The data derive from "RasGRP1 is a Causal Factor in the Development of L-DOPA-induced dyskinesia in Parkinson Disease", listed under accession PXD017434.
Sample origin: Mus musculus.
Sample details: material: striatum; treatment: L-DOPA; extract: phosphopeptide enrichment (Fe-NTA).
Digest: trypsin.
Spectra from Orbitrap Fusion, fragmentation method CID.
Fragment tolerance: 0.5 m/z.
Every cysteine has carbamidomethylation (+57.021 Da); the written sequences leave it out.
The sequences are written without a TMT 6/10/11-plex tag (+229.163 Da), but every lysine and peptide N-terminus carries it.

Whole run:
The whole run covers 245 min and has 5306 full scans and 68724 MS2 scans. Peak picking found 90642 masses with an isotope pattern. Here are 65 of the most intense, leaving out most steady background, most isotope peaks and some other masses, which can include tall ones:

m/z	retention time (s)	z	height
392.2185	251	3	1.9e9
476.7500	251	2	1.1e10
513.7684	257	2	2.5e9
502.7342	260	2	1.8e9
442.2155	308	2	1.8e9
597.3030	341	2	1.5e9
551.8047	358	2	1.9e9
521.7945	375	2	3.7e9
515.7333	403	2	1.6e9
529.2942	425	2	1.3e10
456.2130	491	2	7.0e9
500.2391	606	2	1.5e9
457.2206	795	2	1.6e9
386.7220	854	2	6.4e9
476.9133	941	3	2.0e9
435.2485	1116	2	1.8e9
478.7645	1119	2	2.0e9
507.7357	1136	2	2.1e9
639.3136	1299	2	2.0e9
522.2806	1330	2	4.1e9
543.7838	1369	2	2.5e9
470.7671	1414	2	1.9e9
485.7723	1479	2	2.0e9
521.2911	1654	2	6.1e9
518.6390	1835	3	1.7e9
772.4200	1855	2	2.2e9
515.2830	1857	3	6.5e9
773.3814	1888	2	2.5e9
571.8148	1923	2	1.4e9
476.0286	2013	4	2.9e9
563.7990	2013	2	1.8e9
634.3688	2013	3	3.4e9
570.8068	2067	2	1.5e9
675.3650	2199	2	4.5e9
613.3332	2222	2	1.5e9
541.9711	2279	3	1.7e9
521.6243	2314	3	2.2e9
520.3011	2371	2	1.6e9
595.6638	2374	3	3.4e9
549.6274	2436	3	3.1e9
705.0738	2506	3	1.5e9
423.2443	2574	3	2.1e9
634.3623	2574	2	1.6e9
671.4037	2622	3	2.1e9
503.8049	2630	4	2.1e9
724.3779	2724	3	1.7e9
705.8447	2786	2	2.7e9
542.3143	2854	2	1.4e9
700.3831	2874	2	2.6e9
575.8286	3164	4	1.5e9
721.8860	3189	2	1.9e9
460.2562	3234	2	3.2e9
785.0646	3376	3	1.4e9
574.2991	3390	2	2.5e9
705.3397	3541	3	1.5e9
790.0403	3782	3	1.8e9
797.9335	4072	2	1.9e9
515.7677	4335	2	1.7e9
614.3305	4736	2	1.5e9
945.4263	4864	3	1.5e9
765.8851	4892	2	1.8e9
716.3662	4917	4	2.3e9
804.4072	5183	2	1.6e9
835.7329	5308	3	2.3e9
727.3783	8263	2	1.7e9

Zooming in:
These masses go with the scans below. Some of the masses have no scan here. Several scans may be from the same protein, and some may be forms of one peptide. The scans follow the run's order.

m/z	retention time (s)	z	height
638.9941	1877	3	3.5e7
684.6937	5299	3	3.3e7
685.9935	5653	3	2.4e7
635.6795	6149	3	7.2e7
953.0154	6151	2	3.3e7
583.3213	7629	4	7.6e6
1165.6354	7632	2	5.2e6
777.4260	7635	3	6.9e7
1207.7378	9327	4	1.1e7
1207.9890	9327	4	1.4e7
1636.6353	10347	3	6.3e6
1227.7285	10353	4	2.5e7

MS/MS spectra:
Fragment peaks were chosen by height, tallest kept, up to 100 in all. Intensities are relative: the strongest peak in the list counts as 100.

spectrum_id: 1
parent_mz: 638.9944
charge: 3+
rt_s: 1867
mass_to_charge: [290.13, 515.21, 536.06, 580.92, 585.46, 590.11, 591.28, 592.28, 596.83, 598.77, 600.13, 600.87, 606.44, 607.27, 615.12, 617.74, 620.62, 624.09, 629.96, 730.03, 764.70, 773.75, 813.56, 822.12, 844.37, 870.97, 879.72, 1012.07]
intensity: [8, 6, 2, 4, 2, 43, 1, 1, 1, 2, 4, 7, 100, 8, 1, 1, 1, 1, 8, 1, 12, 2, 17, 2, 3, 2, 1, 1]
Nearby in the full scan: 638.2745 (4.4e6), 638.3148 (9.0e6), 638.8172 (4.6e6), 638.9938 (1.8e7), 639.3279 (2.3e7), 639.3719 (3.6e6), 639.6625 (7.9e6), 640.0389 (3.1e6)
Candidates, best first: not identified

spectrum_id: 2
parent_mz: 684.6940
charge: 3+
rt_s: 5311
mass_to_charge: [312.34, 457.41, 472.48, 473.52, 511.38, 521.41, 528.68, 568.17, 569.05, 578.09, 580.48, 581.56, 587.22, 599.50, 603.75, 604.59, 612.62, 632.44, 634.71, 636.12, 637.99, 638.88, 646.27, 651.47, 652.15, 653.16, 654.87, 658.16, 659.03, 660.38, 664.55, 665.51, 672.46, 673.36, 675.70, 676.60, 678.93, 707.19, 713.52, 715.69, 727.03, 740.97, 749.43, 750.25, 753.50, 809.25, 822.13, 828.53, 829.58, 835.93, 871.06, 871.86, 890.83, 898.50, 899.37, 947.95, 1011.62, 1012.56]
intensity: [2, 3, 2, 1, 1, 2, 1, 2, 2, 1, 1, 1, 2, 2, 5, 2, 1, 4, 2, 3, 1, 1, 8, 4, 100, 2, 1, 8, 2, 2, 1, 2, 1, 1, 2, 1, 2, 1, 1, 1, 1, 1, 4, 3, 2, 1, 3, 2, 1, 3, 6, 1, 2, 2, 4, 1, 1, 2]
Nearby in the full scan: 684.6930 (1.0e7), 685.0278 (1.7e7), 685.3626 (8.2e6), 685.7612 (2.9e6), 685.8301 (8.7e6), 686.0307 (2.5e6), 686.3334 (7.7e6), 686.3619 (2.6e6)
Candidates, best first: {"TGS(ph)KELLWSAEHR": "40%", "T(ph)GSKELLWSAEHR": "15%"}
The peaks do not settle the modification site.
Labelled peaks (best match): y2 = 312.34, y10++ = 749.43, b11++ = 871.06, b11-H3PO4++ = 822.13, b12-H3PO4++ = 890.83, p-H3PO4+++ = 652.15

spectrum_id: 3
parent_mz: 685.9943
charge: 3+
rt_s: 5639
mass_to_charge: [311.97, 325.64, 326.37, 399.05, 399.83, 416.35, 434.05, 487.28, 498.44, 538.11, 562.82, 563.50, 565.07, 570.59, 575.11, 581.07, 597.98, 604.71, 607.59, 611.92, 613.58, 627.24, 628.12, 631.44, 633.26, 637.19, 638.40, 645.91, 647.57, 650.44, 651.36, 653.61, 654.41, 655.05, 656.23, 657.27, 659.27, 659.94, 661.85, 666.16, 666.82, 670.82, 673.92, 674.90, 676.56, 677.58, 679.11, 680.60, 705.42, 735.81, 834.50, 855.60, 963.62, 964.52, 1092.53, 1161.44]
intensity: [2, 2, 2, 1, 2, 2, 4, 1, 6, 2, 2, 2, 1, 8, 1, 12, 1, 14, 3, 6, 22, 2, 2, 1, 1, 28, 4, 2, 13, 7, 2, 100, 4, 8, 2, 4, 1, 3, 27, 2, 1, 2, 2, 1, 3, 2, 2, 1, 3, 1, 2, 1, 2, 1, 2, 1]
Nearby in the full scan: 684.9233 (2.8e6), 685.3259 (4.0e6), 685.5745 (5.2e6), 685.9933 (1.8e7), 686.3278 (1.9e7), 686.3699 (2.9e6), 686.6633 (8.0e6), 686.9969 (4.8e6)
Candidates, best first: {"SVPHFS(ph)EEEKEAE": "99%"}
Labelled peaks: y4 = 705.42, b4 = 650.44, b4++ = 325.64, b8++ = 611.92, b9++ = 676.56, b10+++ = 570.59, b11+++ = 613.58, b12+++ = 637.19, y9-H3PO4++ = 655.05, b6-H3PO4++ = 434.05, b7-H3PO4++ = 498.44, b12-H3PO4+++ = 604.71, p-H3PO4+++ = 653.61, b4 isotope = 651.36

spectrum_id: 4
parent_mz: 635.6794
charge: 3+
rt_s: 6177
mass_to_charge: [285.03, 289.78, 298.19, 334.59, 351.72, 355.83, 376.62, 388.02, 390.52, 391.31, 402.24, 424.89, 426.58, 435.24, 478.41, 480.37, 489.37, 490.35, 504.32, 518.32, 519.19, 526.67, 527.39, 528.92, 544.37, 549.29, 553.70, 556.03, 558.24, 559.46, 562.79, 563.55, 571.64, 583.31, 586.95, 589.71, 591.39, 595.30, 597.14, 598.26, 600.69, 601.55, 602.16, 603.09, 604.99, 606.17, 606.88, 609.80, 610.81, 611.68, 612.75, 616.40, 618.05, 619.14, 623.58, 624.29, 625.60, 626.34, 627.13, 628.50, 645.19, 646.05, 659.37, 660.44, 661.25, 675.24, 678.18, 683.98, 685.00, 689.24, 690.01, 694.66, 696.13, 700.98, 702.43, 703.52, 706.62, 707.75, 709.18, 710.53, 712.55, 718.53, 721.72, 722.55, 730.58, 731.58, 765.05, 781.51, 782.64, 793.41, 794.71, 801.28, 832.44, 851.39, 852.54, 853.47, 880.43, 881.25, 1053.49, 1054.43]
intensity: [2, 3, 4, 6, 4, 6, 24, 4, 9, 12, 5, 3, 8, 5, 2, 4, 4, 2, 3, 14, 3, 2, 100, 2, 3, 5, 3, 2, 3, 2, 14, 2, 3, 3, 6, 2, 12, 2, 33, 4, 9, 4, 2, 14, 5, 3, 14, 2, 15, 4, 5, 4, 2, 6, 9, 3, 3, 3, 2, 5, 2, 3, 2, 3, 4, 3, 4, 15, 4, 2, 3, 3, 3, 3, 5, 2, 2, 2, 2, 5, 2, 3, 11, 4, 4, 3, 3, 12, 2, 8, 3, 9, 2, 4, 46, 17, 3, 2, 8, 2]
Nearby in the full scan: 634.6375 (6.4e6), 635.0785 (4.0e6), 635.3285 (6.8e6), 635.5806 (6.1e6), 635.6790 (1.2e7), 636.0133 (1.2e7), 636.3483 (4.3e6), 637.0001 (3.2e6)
Candidates, best first: {"NVPGLAAPSS(ph)PTQK": "95%"}
Labelled peaks: y2 = 504.32, y4 = 702.43, y7 = 1053.49, y7++ = 527.39, y8++ = 562.79, b5 = 710.53, b6 = 781.51, b6++ = 391.31, b7 = 852.54, p-H3PO4+++ = 603.09, y4 isotope = 703.52, b6 isotope = 782.64, b7 isotope = 853.47, y7 isotope = 1054.43

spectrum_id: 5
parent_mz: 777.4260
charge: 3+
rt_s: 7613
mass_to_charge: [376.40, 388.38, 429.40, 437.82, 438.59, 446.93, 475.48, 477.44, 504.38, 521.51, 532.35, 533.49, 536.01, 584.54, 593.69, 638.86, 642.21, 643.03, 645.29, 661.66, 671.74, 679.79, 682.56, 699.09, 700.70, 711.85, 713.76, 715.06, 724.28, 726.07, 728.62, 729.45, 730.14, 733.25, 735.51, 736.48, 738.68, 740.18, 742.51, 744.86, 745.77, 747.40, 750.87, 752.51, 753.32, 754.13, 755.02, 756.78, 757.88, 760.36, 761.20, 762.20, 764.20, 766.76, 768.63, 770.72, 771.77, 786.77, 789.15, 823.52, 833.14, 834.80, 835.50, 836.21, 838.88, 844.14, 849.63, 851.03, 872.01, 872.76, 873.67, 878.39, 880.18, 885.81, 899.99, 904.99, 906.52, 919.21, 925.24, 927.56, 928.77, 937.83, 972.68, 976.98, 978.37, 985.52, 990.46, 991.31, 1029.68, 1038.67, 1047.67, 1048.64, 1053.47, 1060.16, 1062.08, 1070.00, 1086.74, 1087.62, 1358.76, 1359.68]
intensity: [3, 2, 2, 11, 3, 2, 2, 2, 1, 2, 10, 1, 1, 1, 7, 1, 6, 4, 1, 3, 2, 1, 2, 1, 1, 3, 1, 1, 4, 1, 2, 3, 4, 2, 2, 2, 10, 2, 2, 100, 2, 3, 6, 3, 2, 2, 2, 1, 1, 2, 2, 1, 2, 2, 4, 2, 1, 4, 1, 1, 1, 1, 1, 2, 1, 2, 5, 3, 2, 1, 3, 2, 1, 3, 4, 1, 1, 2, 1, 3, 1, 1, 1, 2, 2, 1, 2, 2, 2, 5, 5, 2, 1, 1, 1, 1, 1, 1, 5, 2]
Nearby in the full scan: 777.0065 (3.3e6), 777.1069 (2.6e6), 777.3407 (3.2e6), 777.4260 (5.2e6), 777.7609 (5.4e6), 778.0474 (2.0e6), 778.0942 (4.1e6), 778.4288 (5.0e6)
Candidates, best first: {"MSKS(ph)PVDSSVLEGVK": "85%", "MS(ph)KSPVDSSVLEGVK": "15%"}
The peaks do not settle the modification site.
Labelled peaks (best match): y1 = 376.40, y3 = 532.35, y4 = 661.66, y6 = 873.67, y8 = 1047.67, y11 = 1358.76, b9++ = 729.45, b12++ = 899.99, b7-H3PO4++ = 593.69, b10-H3PO4++ = 730.14, b11-H3PO4++ = 786.77, b12-H3PO4++ = 851.03, p-H3PO4+++ = 744.86, y3 isotope = 533.49, y8 isotope = 1048.64

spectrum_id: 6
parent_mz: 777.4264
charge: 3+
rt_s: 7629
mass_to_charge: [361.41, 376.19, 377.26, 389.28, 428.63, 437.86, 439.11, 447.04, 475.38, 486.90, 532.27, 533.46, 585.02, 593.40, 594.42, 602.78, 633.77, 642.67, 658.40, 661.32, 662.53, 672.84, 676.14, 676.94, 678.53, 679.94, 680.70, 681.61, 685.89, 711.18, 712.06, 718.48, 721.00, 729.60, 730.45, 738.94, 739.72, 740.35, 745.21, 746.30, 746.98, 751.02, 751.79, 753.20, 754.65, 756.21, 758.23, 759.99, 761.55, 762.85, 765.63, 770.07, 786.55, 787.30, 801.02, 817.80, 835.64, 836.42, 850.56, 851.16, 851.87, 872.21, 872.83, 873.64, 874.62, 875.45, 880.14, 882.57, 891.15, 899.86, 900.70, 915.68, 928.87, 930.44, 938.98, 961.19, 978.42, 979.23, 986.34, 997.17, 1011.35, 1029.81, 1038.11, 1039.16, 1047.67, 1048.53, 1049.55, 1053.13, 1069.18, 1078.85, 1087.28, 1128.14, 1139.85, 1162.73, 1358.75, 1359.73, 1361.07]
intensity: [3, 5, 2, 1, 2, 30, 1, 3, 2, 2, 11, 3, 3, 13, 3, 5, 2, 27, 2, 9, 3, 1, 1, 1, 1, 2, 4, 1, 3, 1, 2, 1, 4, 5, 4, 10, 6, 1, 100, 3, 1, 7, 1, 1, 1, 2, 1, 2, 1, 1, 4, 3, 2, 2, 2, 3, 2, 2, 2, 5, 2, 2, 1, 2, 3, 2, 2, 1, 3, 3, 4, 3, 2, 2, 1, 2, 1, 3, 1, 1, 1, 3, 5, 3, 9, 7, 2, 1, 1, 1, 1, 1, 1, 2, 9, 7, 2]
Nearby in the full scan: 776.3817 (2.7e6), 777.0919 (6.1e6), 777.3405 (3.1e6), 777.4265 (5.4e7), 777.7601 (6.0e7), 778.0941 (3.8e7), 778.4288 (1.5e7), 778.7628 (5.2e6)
The same precursor as scan 5 and at about the same time. The peaks in common include that scan's b12++, y1, y3, y4, y6, y8 and y11.
Candidates, best first: {"MSKS(ph)PVDSSVLEGVK": "80%", "MS(ph)KSPVDSSVLEGVK": "20%"}
The peaks do not settle the modification site.
Labelled peaks (best match): y1 = 376.19, y2 = 475.38, y3 = 532.27, y4 = 661.32, y6 = 873.64, y8 = 1047.67, y11 = 1358.75, b7++ = 642.67, b8++ = 685.89, b12++ = 899.86, b4-H3PO4++ = 437.86, b7-H3PO4++ = 593.40, b11-H3PO4++ = 786.55, b12-H3PO4++ = 851.16, p-H3PO4+++ = 745.21, y1 isotope = 377.26, y3 isotope = 533.46, y8 isotope = 1048.53

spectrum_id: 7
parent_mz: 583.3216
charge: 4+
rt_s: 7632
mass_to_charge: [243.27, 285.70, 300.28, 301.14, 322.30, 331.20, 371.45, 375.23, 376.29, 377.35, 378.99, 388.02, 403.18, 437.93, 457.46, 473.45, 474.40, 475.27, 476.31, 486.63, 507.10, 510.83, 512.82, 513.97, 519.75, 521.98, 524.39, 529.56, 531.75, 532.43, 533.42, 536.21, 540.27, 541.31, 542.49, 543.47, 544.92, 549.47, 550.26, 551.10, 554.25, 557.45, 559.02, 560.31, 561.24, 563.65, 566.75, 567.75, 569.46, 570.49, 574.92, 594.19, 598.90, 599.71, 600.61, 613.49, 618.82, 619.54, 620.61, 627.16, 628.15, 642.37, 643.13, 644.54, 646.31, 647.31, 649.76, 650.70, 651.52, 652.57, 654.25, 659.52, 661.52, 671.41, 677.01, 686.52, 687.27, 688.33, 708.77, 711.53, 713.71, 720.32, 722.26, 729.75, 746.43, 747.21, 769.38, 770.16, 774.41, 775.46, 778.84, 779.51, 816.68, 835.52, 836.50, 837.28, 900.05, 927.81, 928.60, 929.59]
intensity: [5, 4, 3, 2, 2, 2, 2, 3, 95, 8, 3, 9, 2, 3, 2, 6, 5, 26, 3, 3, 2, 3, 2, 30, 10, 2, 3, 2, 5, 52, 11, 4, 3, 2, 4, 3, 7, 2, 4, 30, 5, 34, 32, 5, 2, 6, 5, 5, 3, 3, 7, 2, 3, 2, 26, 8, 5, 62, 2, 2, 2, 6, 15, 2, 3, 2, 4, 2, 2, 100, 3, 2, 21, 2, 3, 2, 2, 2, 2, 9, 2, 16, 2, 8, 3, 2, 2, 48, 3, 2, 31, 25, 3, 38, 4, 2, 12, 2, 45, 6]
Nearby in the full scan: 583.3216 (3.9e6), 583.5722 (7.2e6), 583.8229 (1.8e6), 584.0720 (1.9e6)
The same neutral mass as scan 5, in a different charge state and at about the same time. Shared peaks include scan 5's b12++, y1, y3 and y4.
Candidates, best first: {"MSKS(ph)PVDSSVLEGVK": "75%", "MSKSPVDS(ph)SVLEGVK": "10%", "MSKSPVDSS(ph)VLEGVK": "10%"}
The peaks do not settle the modification site.
Labelled peaks (best match): y1 = 376.29, y2 = 475.27, y3 = 532.43, y4 = 661.52, y5++ = 388.02, b10++ = 778.84, b11++ = 835.52, b12++ = 900.05, b13++ = 928.60, b9-H2O++ = 720.32, b10-H2O++ = 770.16, p-H3PO4++++ = 559.02, y1 isotope = 377.35, y2 isotope = 476.31, y3 isotope = 533.42

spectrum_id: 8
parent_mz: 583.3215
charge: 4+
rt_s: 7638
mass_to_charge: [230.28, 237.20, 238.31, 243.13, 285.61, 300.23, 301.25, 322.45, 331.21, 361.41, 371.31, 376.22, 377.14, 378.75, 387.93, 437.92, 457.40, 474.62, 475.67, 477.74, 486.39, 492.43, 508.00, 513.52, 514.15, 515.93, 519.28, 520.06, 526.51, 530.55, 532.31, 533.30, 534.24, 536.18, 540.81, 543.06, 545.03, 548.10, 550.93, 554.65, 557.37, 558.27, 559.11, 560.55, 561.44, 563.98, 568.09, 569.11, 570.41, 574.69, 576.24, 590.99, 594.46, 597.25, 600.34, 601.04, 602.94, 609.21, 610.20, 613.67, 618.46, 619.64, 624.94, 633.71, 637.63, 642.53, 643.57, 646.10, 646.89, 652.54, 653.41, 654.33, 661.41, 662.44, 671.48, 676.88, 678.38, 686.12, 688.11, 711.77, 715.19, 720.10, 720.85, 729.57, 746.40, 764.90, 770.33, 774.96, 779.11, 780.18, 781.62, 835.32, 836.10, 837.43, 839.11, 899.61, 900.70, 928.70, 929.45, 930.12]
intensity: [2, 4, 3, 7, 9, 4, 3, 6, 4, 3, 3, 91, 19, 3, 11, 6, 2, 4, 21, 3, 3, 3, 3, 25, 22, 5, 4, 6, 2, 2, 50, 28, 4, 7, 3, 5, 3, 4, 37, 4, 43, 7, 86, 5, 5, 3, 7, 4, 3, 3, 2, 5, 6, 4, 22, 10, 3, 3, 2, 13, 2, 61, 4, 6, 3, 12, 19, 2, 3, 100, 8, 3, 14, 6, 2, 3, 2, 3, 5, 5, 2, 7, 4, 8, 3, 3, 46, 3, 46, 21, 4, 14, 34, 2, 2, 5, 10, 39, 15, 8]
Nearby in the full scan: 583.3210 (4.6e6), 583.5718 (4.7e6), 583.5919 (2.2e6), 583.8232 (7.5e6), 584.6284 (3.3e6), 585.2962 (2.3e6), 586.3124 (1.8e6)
The same neutral mass as scan 5, at another charge and at about the same time. Recurring here: scan 5's y1, y3 and y4.
Candidates, best first: {"MSKS(ph)PVDSSVLEGVK": "65%", "MSKSPVDS(ph)SVLEGVK": "10%", "MSKSPVDSS(ph)VLEGVK": "10%", "MS(ph)KSPVDSSVLEGVK": "10%"}
The peaks do not settle the modification site.
Labelled peaks (best match): y1 = 376.22, y3 = 532.31, y4 = 661.41, y5++ = 387.93, b7++ = 642.53, b10++ = 779.11, b11++ = 835.32, b13++ = 928.70, b14-H3PO4++ = 929.45, p-H3PO4++++ = 559.11, y1 isotope = 377.14, y4 isotope = 662.44

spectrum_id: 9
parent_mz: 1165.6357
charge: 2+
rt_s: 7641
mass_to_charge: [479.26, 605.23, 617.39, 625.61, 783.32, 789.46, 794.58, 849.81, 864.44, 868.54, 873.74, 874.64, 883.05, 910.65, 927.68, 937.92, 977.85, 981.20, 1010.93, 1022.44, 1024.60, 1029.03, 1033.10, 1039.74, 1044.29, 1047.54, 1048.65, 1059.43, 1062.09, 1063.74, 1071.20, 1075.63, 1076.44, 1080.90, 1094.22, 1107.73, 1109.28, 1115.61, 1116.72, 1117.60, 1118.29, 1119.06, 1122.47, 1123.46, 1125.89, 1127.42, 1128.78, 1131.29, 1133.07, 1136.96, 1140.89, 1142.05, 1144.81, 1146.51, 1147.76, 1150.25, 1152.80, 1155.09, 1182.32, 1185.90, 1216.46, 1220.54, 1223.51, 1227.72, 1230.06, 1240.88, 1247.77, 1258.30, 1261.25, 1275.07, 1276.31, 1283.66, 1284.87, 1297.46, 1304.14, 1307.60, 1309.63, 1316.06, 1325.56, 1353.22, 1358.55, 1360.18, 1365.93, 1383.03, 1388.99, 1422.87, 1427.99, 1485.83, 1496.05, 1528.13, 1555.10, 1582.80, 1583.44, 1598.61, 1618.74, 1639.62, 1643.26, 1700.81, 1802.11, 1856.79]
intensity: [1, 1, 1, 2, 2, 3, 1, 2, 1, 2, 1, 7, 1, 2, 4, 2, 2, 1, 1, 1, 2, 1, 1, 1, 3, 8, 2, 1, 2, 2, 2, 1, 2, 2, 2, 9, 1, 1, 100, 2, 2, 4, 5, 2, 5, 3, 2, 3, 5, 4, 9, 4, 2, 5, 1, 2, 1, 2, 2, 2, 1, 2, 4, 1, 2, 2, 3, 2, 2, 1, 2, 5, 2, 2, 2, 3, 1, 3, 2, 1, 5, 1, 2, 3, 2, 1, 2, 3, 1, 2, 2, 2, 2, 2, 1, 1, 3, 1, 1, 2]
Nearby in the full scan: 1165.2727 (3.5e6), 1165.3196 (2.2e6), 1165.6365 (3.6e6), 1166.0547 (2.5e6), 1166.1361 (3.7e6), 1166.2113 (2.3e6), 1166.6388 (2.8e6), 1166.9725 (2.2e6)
Candidates, best first: {"MSKS(ph)PVDSSVLEGVK": "90%", "MS(ph)KSPVDSSVLEGVK": "5%"}
The peaks do not settle the modification site.
Labelled peaks (best match): y8 = 1047.54, y11 = 1358.55, b7 = 1283.66, b4-H3PO4 = 874.64, a6 = 1140.89, p-H3PO4++ = 1116.72, y8 isotope = 1048.65

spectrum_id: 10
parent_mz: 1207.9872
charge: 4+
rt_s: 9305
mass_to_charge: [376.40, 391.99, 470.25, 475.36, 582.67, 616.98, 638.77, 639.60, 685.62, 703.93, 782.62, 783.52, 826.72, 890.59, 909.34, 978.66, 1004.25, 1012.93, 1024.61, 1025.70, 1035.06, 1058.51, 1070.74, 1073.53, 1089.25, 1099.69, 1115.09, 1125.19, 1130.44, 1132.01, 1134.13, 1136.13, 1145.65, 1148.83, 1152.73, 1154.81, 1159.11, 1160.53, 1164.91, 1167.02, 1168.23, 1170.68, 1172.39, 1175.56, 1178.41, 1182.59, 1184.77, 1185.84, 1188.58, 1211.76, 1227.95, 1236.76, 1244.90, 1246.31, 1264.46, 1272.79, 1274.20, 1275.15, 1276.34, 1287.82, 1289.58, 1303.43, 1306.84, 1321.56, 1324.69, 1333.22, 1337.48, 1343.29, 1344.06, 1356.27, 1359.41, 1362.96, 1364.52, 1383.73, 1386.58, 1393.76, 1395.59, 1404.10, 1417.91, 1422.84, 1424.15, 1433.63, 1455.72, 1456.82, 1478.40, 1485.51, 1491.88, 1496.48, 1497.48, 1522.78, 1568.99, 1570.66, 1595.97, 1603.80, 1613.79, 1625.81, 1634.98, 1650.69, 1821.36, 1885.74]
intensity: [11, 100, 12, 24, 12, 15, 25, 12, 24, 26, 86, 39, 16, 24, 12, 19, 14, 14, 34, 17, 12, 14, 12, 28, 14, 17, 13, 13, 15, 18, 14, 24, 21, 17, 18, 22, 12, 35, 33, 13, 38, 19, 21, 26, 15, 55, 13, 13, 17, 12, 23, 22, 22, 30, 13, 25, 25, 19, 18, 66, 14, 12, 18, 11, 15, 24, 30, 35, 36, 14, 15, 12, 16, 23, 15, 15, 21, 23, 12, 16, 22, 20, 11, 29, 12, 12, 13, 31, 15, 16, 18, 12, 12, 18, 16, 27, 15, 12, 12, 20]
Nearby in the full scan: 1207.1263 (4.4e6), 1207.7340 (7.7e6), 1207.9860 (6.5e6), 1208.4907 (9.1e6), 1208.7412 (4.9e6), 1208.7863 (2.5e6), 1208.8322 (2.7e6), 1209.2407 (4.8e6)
Candidates, best first: {"KEDSDEDEDEEDEDDS(ph)DEDEDDEEEDEFEPPIVK selected as M+1": "85%"}
Labelled peaks: y1 = 376.40, y2 = 475.36, y4 = 685.62, y5 = 782.62, y5++ = 391.99, y7 = 1058.51, y19++ = 1287.82, b8++ = 703.93, b10 = 1650.69, b18++ = 1333.22, b26++ = 1821.36, b27++ = 1885.74, y8-NH3 = 1170.68, b6-NH3 = 1145.65, b23-H2O++ = 1625.81, b11++ or a4 = 890.59, y5 isotope = 783.52

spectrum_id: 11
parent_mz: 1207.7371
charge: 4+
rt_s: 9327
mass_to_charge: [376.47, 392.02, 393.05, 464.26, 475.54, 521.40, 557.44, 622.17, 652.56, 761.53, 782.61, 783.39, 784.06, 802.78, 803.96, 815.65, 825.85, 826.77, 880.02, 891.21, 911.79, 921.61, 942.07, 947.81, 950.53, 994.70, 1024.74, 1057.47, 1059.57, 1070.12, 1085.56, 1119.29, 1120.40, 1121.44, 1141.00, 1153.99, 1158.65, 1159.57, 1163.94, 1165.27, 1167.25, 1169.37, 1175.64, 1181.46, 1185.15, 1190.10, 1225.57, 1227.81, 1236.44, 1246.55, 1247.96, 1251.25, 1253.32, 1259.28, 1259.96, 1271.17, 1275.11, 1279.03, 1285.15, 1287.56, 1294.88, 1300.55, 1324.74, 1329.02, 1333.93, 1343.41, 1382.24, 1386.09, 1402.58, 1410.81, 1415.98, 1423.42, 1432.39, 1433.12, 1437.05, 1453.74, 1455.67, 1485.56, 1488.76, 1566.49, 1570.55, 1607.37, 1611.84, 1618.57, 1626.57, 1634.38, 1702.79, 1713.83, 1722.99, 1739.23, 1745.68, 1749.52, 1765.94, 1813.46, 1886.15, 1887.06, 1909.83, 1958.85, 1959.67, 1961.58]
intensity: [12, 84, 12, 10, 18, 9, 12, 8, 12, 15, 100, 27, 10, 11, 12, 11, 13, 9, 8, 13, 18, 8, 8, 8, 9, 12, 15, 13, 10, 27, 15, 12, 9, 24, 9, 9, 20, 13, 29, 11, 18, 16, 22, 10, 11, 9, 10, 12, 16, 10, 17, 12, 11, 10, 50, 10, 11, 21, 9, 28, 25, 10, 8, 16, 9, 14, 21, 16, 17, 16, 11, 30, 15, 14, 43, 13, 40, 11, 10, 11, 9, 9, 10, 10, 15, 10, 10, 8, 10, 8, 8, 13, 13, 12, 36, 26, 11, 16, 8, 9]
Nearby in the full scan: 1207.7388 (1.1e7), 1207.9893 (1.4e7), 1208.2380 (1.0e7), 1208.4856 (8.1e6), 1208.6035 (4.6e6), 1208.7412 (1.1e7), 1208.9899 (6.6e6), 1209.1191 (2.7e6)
Candidates, best first: {"KEDSDEDEDEEDEDDS(ph)DEDEDDEEEDEFEPPIVK": "85%"}
Labelled peaks: y1 = 376.47, y2 = 475.54, y5 = 782.61, y5++ = 392.02, y6 = 911.79, b9++ = 761.53, b12++ = 947.81, b14++ = 1070.12, b22++ = 1570.55, b27++ = 1886.15

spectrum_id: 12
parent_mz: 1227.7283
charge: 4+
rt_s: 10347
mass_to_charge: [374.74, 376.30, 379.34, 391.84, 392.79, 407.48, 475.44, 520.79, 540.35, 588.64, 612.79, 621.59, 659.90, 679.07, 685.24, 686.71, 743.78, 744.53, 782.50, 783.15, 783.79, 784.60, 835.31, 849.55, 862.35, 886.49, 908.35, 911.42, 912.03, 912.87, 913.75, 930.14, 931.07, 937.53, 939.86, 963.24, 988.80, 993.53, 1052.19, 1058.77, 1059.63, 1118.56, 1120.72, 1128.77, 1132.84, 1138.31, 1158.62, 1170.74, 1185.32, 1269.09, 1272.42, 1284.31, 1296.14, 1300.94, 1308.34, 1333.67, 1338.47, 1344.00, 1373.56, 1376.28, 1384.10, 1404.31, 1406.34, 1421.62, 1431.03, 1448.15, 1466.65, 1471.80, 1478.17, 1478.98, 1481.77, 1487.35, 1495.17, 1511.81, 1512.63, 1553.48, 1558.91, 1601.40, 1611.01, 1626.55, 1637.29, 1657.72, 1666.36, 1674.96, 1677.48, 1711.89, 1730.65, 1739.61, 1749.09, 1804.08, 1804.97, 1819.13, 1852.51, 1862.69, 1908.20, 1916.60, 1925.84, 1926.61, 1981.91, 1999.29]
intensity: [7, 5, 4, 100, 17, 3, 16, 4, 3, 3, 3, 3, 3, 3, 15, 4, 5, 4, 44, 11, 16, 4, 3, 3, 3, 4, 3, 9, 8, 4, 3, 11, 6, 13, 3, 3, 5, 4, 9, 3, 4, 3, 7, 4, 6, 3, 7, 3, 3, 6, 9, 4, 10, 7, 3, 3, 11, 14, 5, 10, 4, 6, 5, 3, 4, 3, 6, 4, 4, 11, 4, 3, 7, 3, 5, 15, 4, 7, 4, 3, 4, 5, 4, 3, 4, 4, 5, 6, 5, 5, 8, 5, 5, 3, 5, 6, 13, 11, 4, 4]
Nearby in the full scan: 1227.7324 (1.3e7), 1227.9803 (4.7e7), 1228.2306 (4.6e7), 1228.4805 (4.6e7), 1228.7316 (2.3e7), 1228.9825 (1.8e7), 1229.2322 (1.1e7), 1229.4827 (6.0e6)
Relative to scan 11, this peptide measures about 79.96 Da heavier. Shared peaks include that scan's y1, y2, y5, y5++ and y6. Shifted by that mass, divided by the ion's charge: that scan's b27++ to 1925.84.
Candidates, best first: {"KEDS(ph)DEDEDEEDEDDS(ph)DEDEDDEEEDEFEPPIVK": "99%"}
Labelled peaks: y1 = 376.30, y2 = 475.44, y3 = 588.64, y4 = 685.24, y5 = 782.50, y5++ = 391.84, y6 = 911.42, y7 = 1058.77, y13 = 1804.97, y26++ = 1711.89, b20++ = 1495.17, b27++ = 1925.84, b28++ = 1999.29, b15-H3PO4++ = 1118.56

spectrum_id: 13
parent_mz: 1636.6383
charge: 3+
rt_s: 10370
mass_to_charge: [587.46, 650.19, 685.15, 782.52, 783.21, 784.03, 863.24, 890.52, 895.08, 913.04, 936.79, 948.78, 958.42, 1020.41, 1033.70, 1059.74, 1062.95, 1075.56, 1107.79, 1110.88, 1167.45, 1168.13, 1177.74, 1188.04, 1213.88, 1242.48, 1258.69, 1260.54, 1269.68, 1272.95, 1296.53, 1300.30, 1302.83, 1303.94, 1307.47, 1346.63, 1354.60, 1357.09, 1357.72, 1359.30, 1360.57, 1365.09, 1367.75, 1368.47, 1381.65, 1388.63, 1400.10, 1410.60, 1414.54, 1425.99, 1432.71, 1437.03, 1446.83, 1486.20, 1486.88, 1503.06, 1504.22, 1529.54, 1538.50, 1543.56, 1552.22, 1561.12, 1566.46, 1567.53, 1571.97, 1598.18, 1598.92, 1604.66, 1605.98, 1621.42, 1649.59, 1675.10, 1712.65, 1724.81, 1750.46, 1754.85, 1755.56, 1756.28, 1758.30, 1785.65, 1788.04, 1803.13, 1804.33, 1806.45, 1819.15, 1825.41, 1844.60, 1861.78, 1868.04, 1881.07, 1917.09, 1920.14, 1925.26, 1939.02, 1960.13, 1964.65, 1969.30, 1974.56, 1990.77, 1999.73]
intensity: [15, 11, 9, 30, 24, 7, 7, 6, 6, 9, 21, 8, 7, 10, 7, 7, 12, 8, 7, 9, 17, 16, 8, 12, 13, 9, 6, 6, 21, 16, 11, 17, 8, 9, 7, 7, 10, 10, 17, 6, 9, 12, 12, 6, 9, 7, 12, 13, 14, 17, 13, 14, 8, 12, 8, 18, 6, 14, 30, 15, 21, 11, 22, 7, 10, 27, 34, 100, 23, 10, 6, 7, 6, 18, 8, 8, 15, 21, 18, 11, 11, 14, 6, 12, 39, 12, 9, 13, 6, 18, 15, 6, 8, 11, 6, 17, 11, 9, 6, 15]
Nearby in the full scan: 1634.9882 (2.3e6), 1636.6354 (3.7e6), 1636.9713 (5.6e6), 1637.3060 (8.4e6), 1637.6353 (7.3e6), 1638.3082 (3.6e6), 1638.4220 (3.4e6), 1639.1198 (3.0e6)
Candidates, best first: {"KEDS(ph)DEDEDEEDEDDS(ph)DEDEDDEEEDEFEPPIVK": "99%"}
Labelled peaks: y5 = 782.52, y9 = 1302.83, y14 = 1920.14, b1 = 587.46, b6 = 1242.48, b7 = 1357.72, b15++ = 1167.45, y20-H3PO4++ = 1296.53, b8-H3PO4 = 1388.63, b10-H2O = 1712.65, b19-H3PO4++ = 1381.65, b20-H2O++ = 1486.20, b22-H3PO4++ = 1561.12, b25-H3PO4++ = 1754.85

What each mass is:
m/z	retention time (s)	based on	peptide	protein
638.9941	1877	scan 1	unassigned	-
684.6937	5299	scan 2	TGS(ph)KELLWSAEHR (only a guess)	Pex5l, if the peptide is right
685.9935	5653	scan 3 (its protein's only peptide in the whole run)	SVPHFS(ph)EEEKEAE	Scg5 (rests on one peptide)
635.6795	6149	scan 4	NVPGLAAPSS(ph)PTQK	Ppp6r2
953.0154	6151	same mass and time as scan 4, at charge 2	NVPGLAAPSS(ph)PTQK	Ppp6r2
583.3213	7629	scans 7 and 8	MSKS(ph)PVDSSVLEGVK (site uncertain)	Pex5l
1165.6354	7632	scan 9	MSKS(ph)PVDSSVLEGVK (site uncertain)	Pex5l
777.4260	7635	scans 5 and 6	MSKS(ph)PVDSSVLEGVK (site uncertain)	Pex5l
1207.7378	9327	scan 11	KEDSDEDEDEEDEDDS(ph)DEDEDDEEEDEFEPPIVK	Ncl
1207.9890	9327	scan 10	KEDSDEDEDEEDEDDS(ph)DEDEDDEEEDEFEPPIVK selected as M+1	Ncl
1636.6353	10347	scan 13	KEDS(ph)DEDEDEEDEDDS(ph)DEDEDDEEEDEFEPPIVK	Ncl
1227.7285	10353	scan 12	KEDS(ph)DEDEDEEDEDDS(ph)DEDEDDEEEDEFEPPIVK	Ncl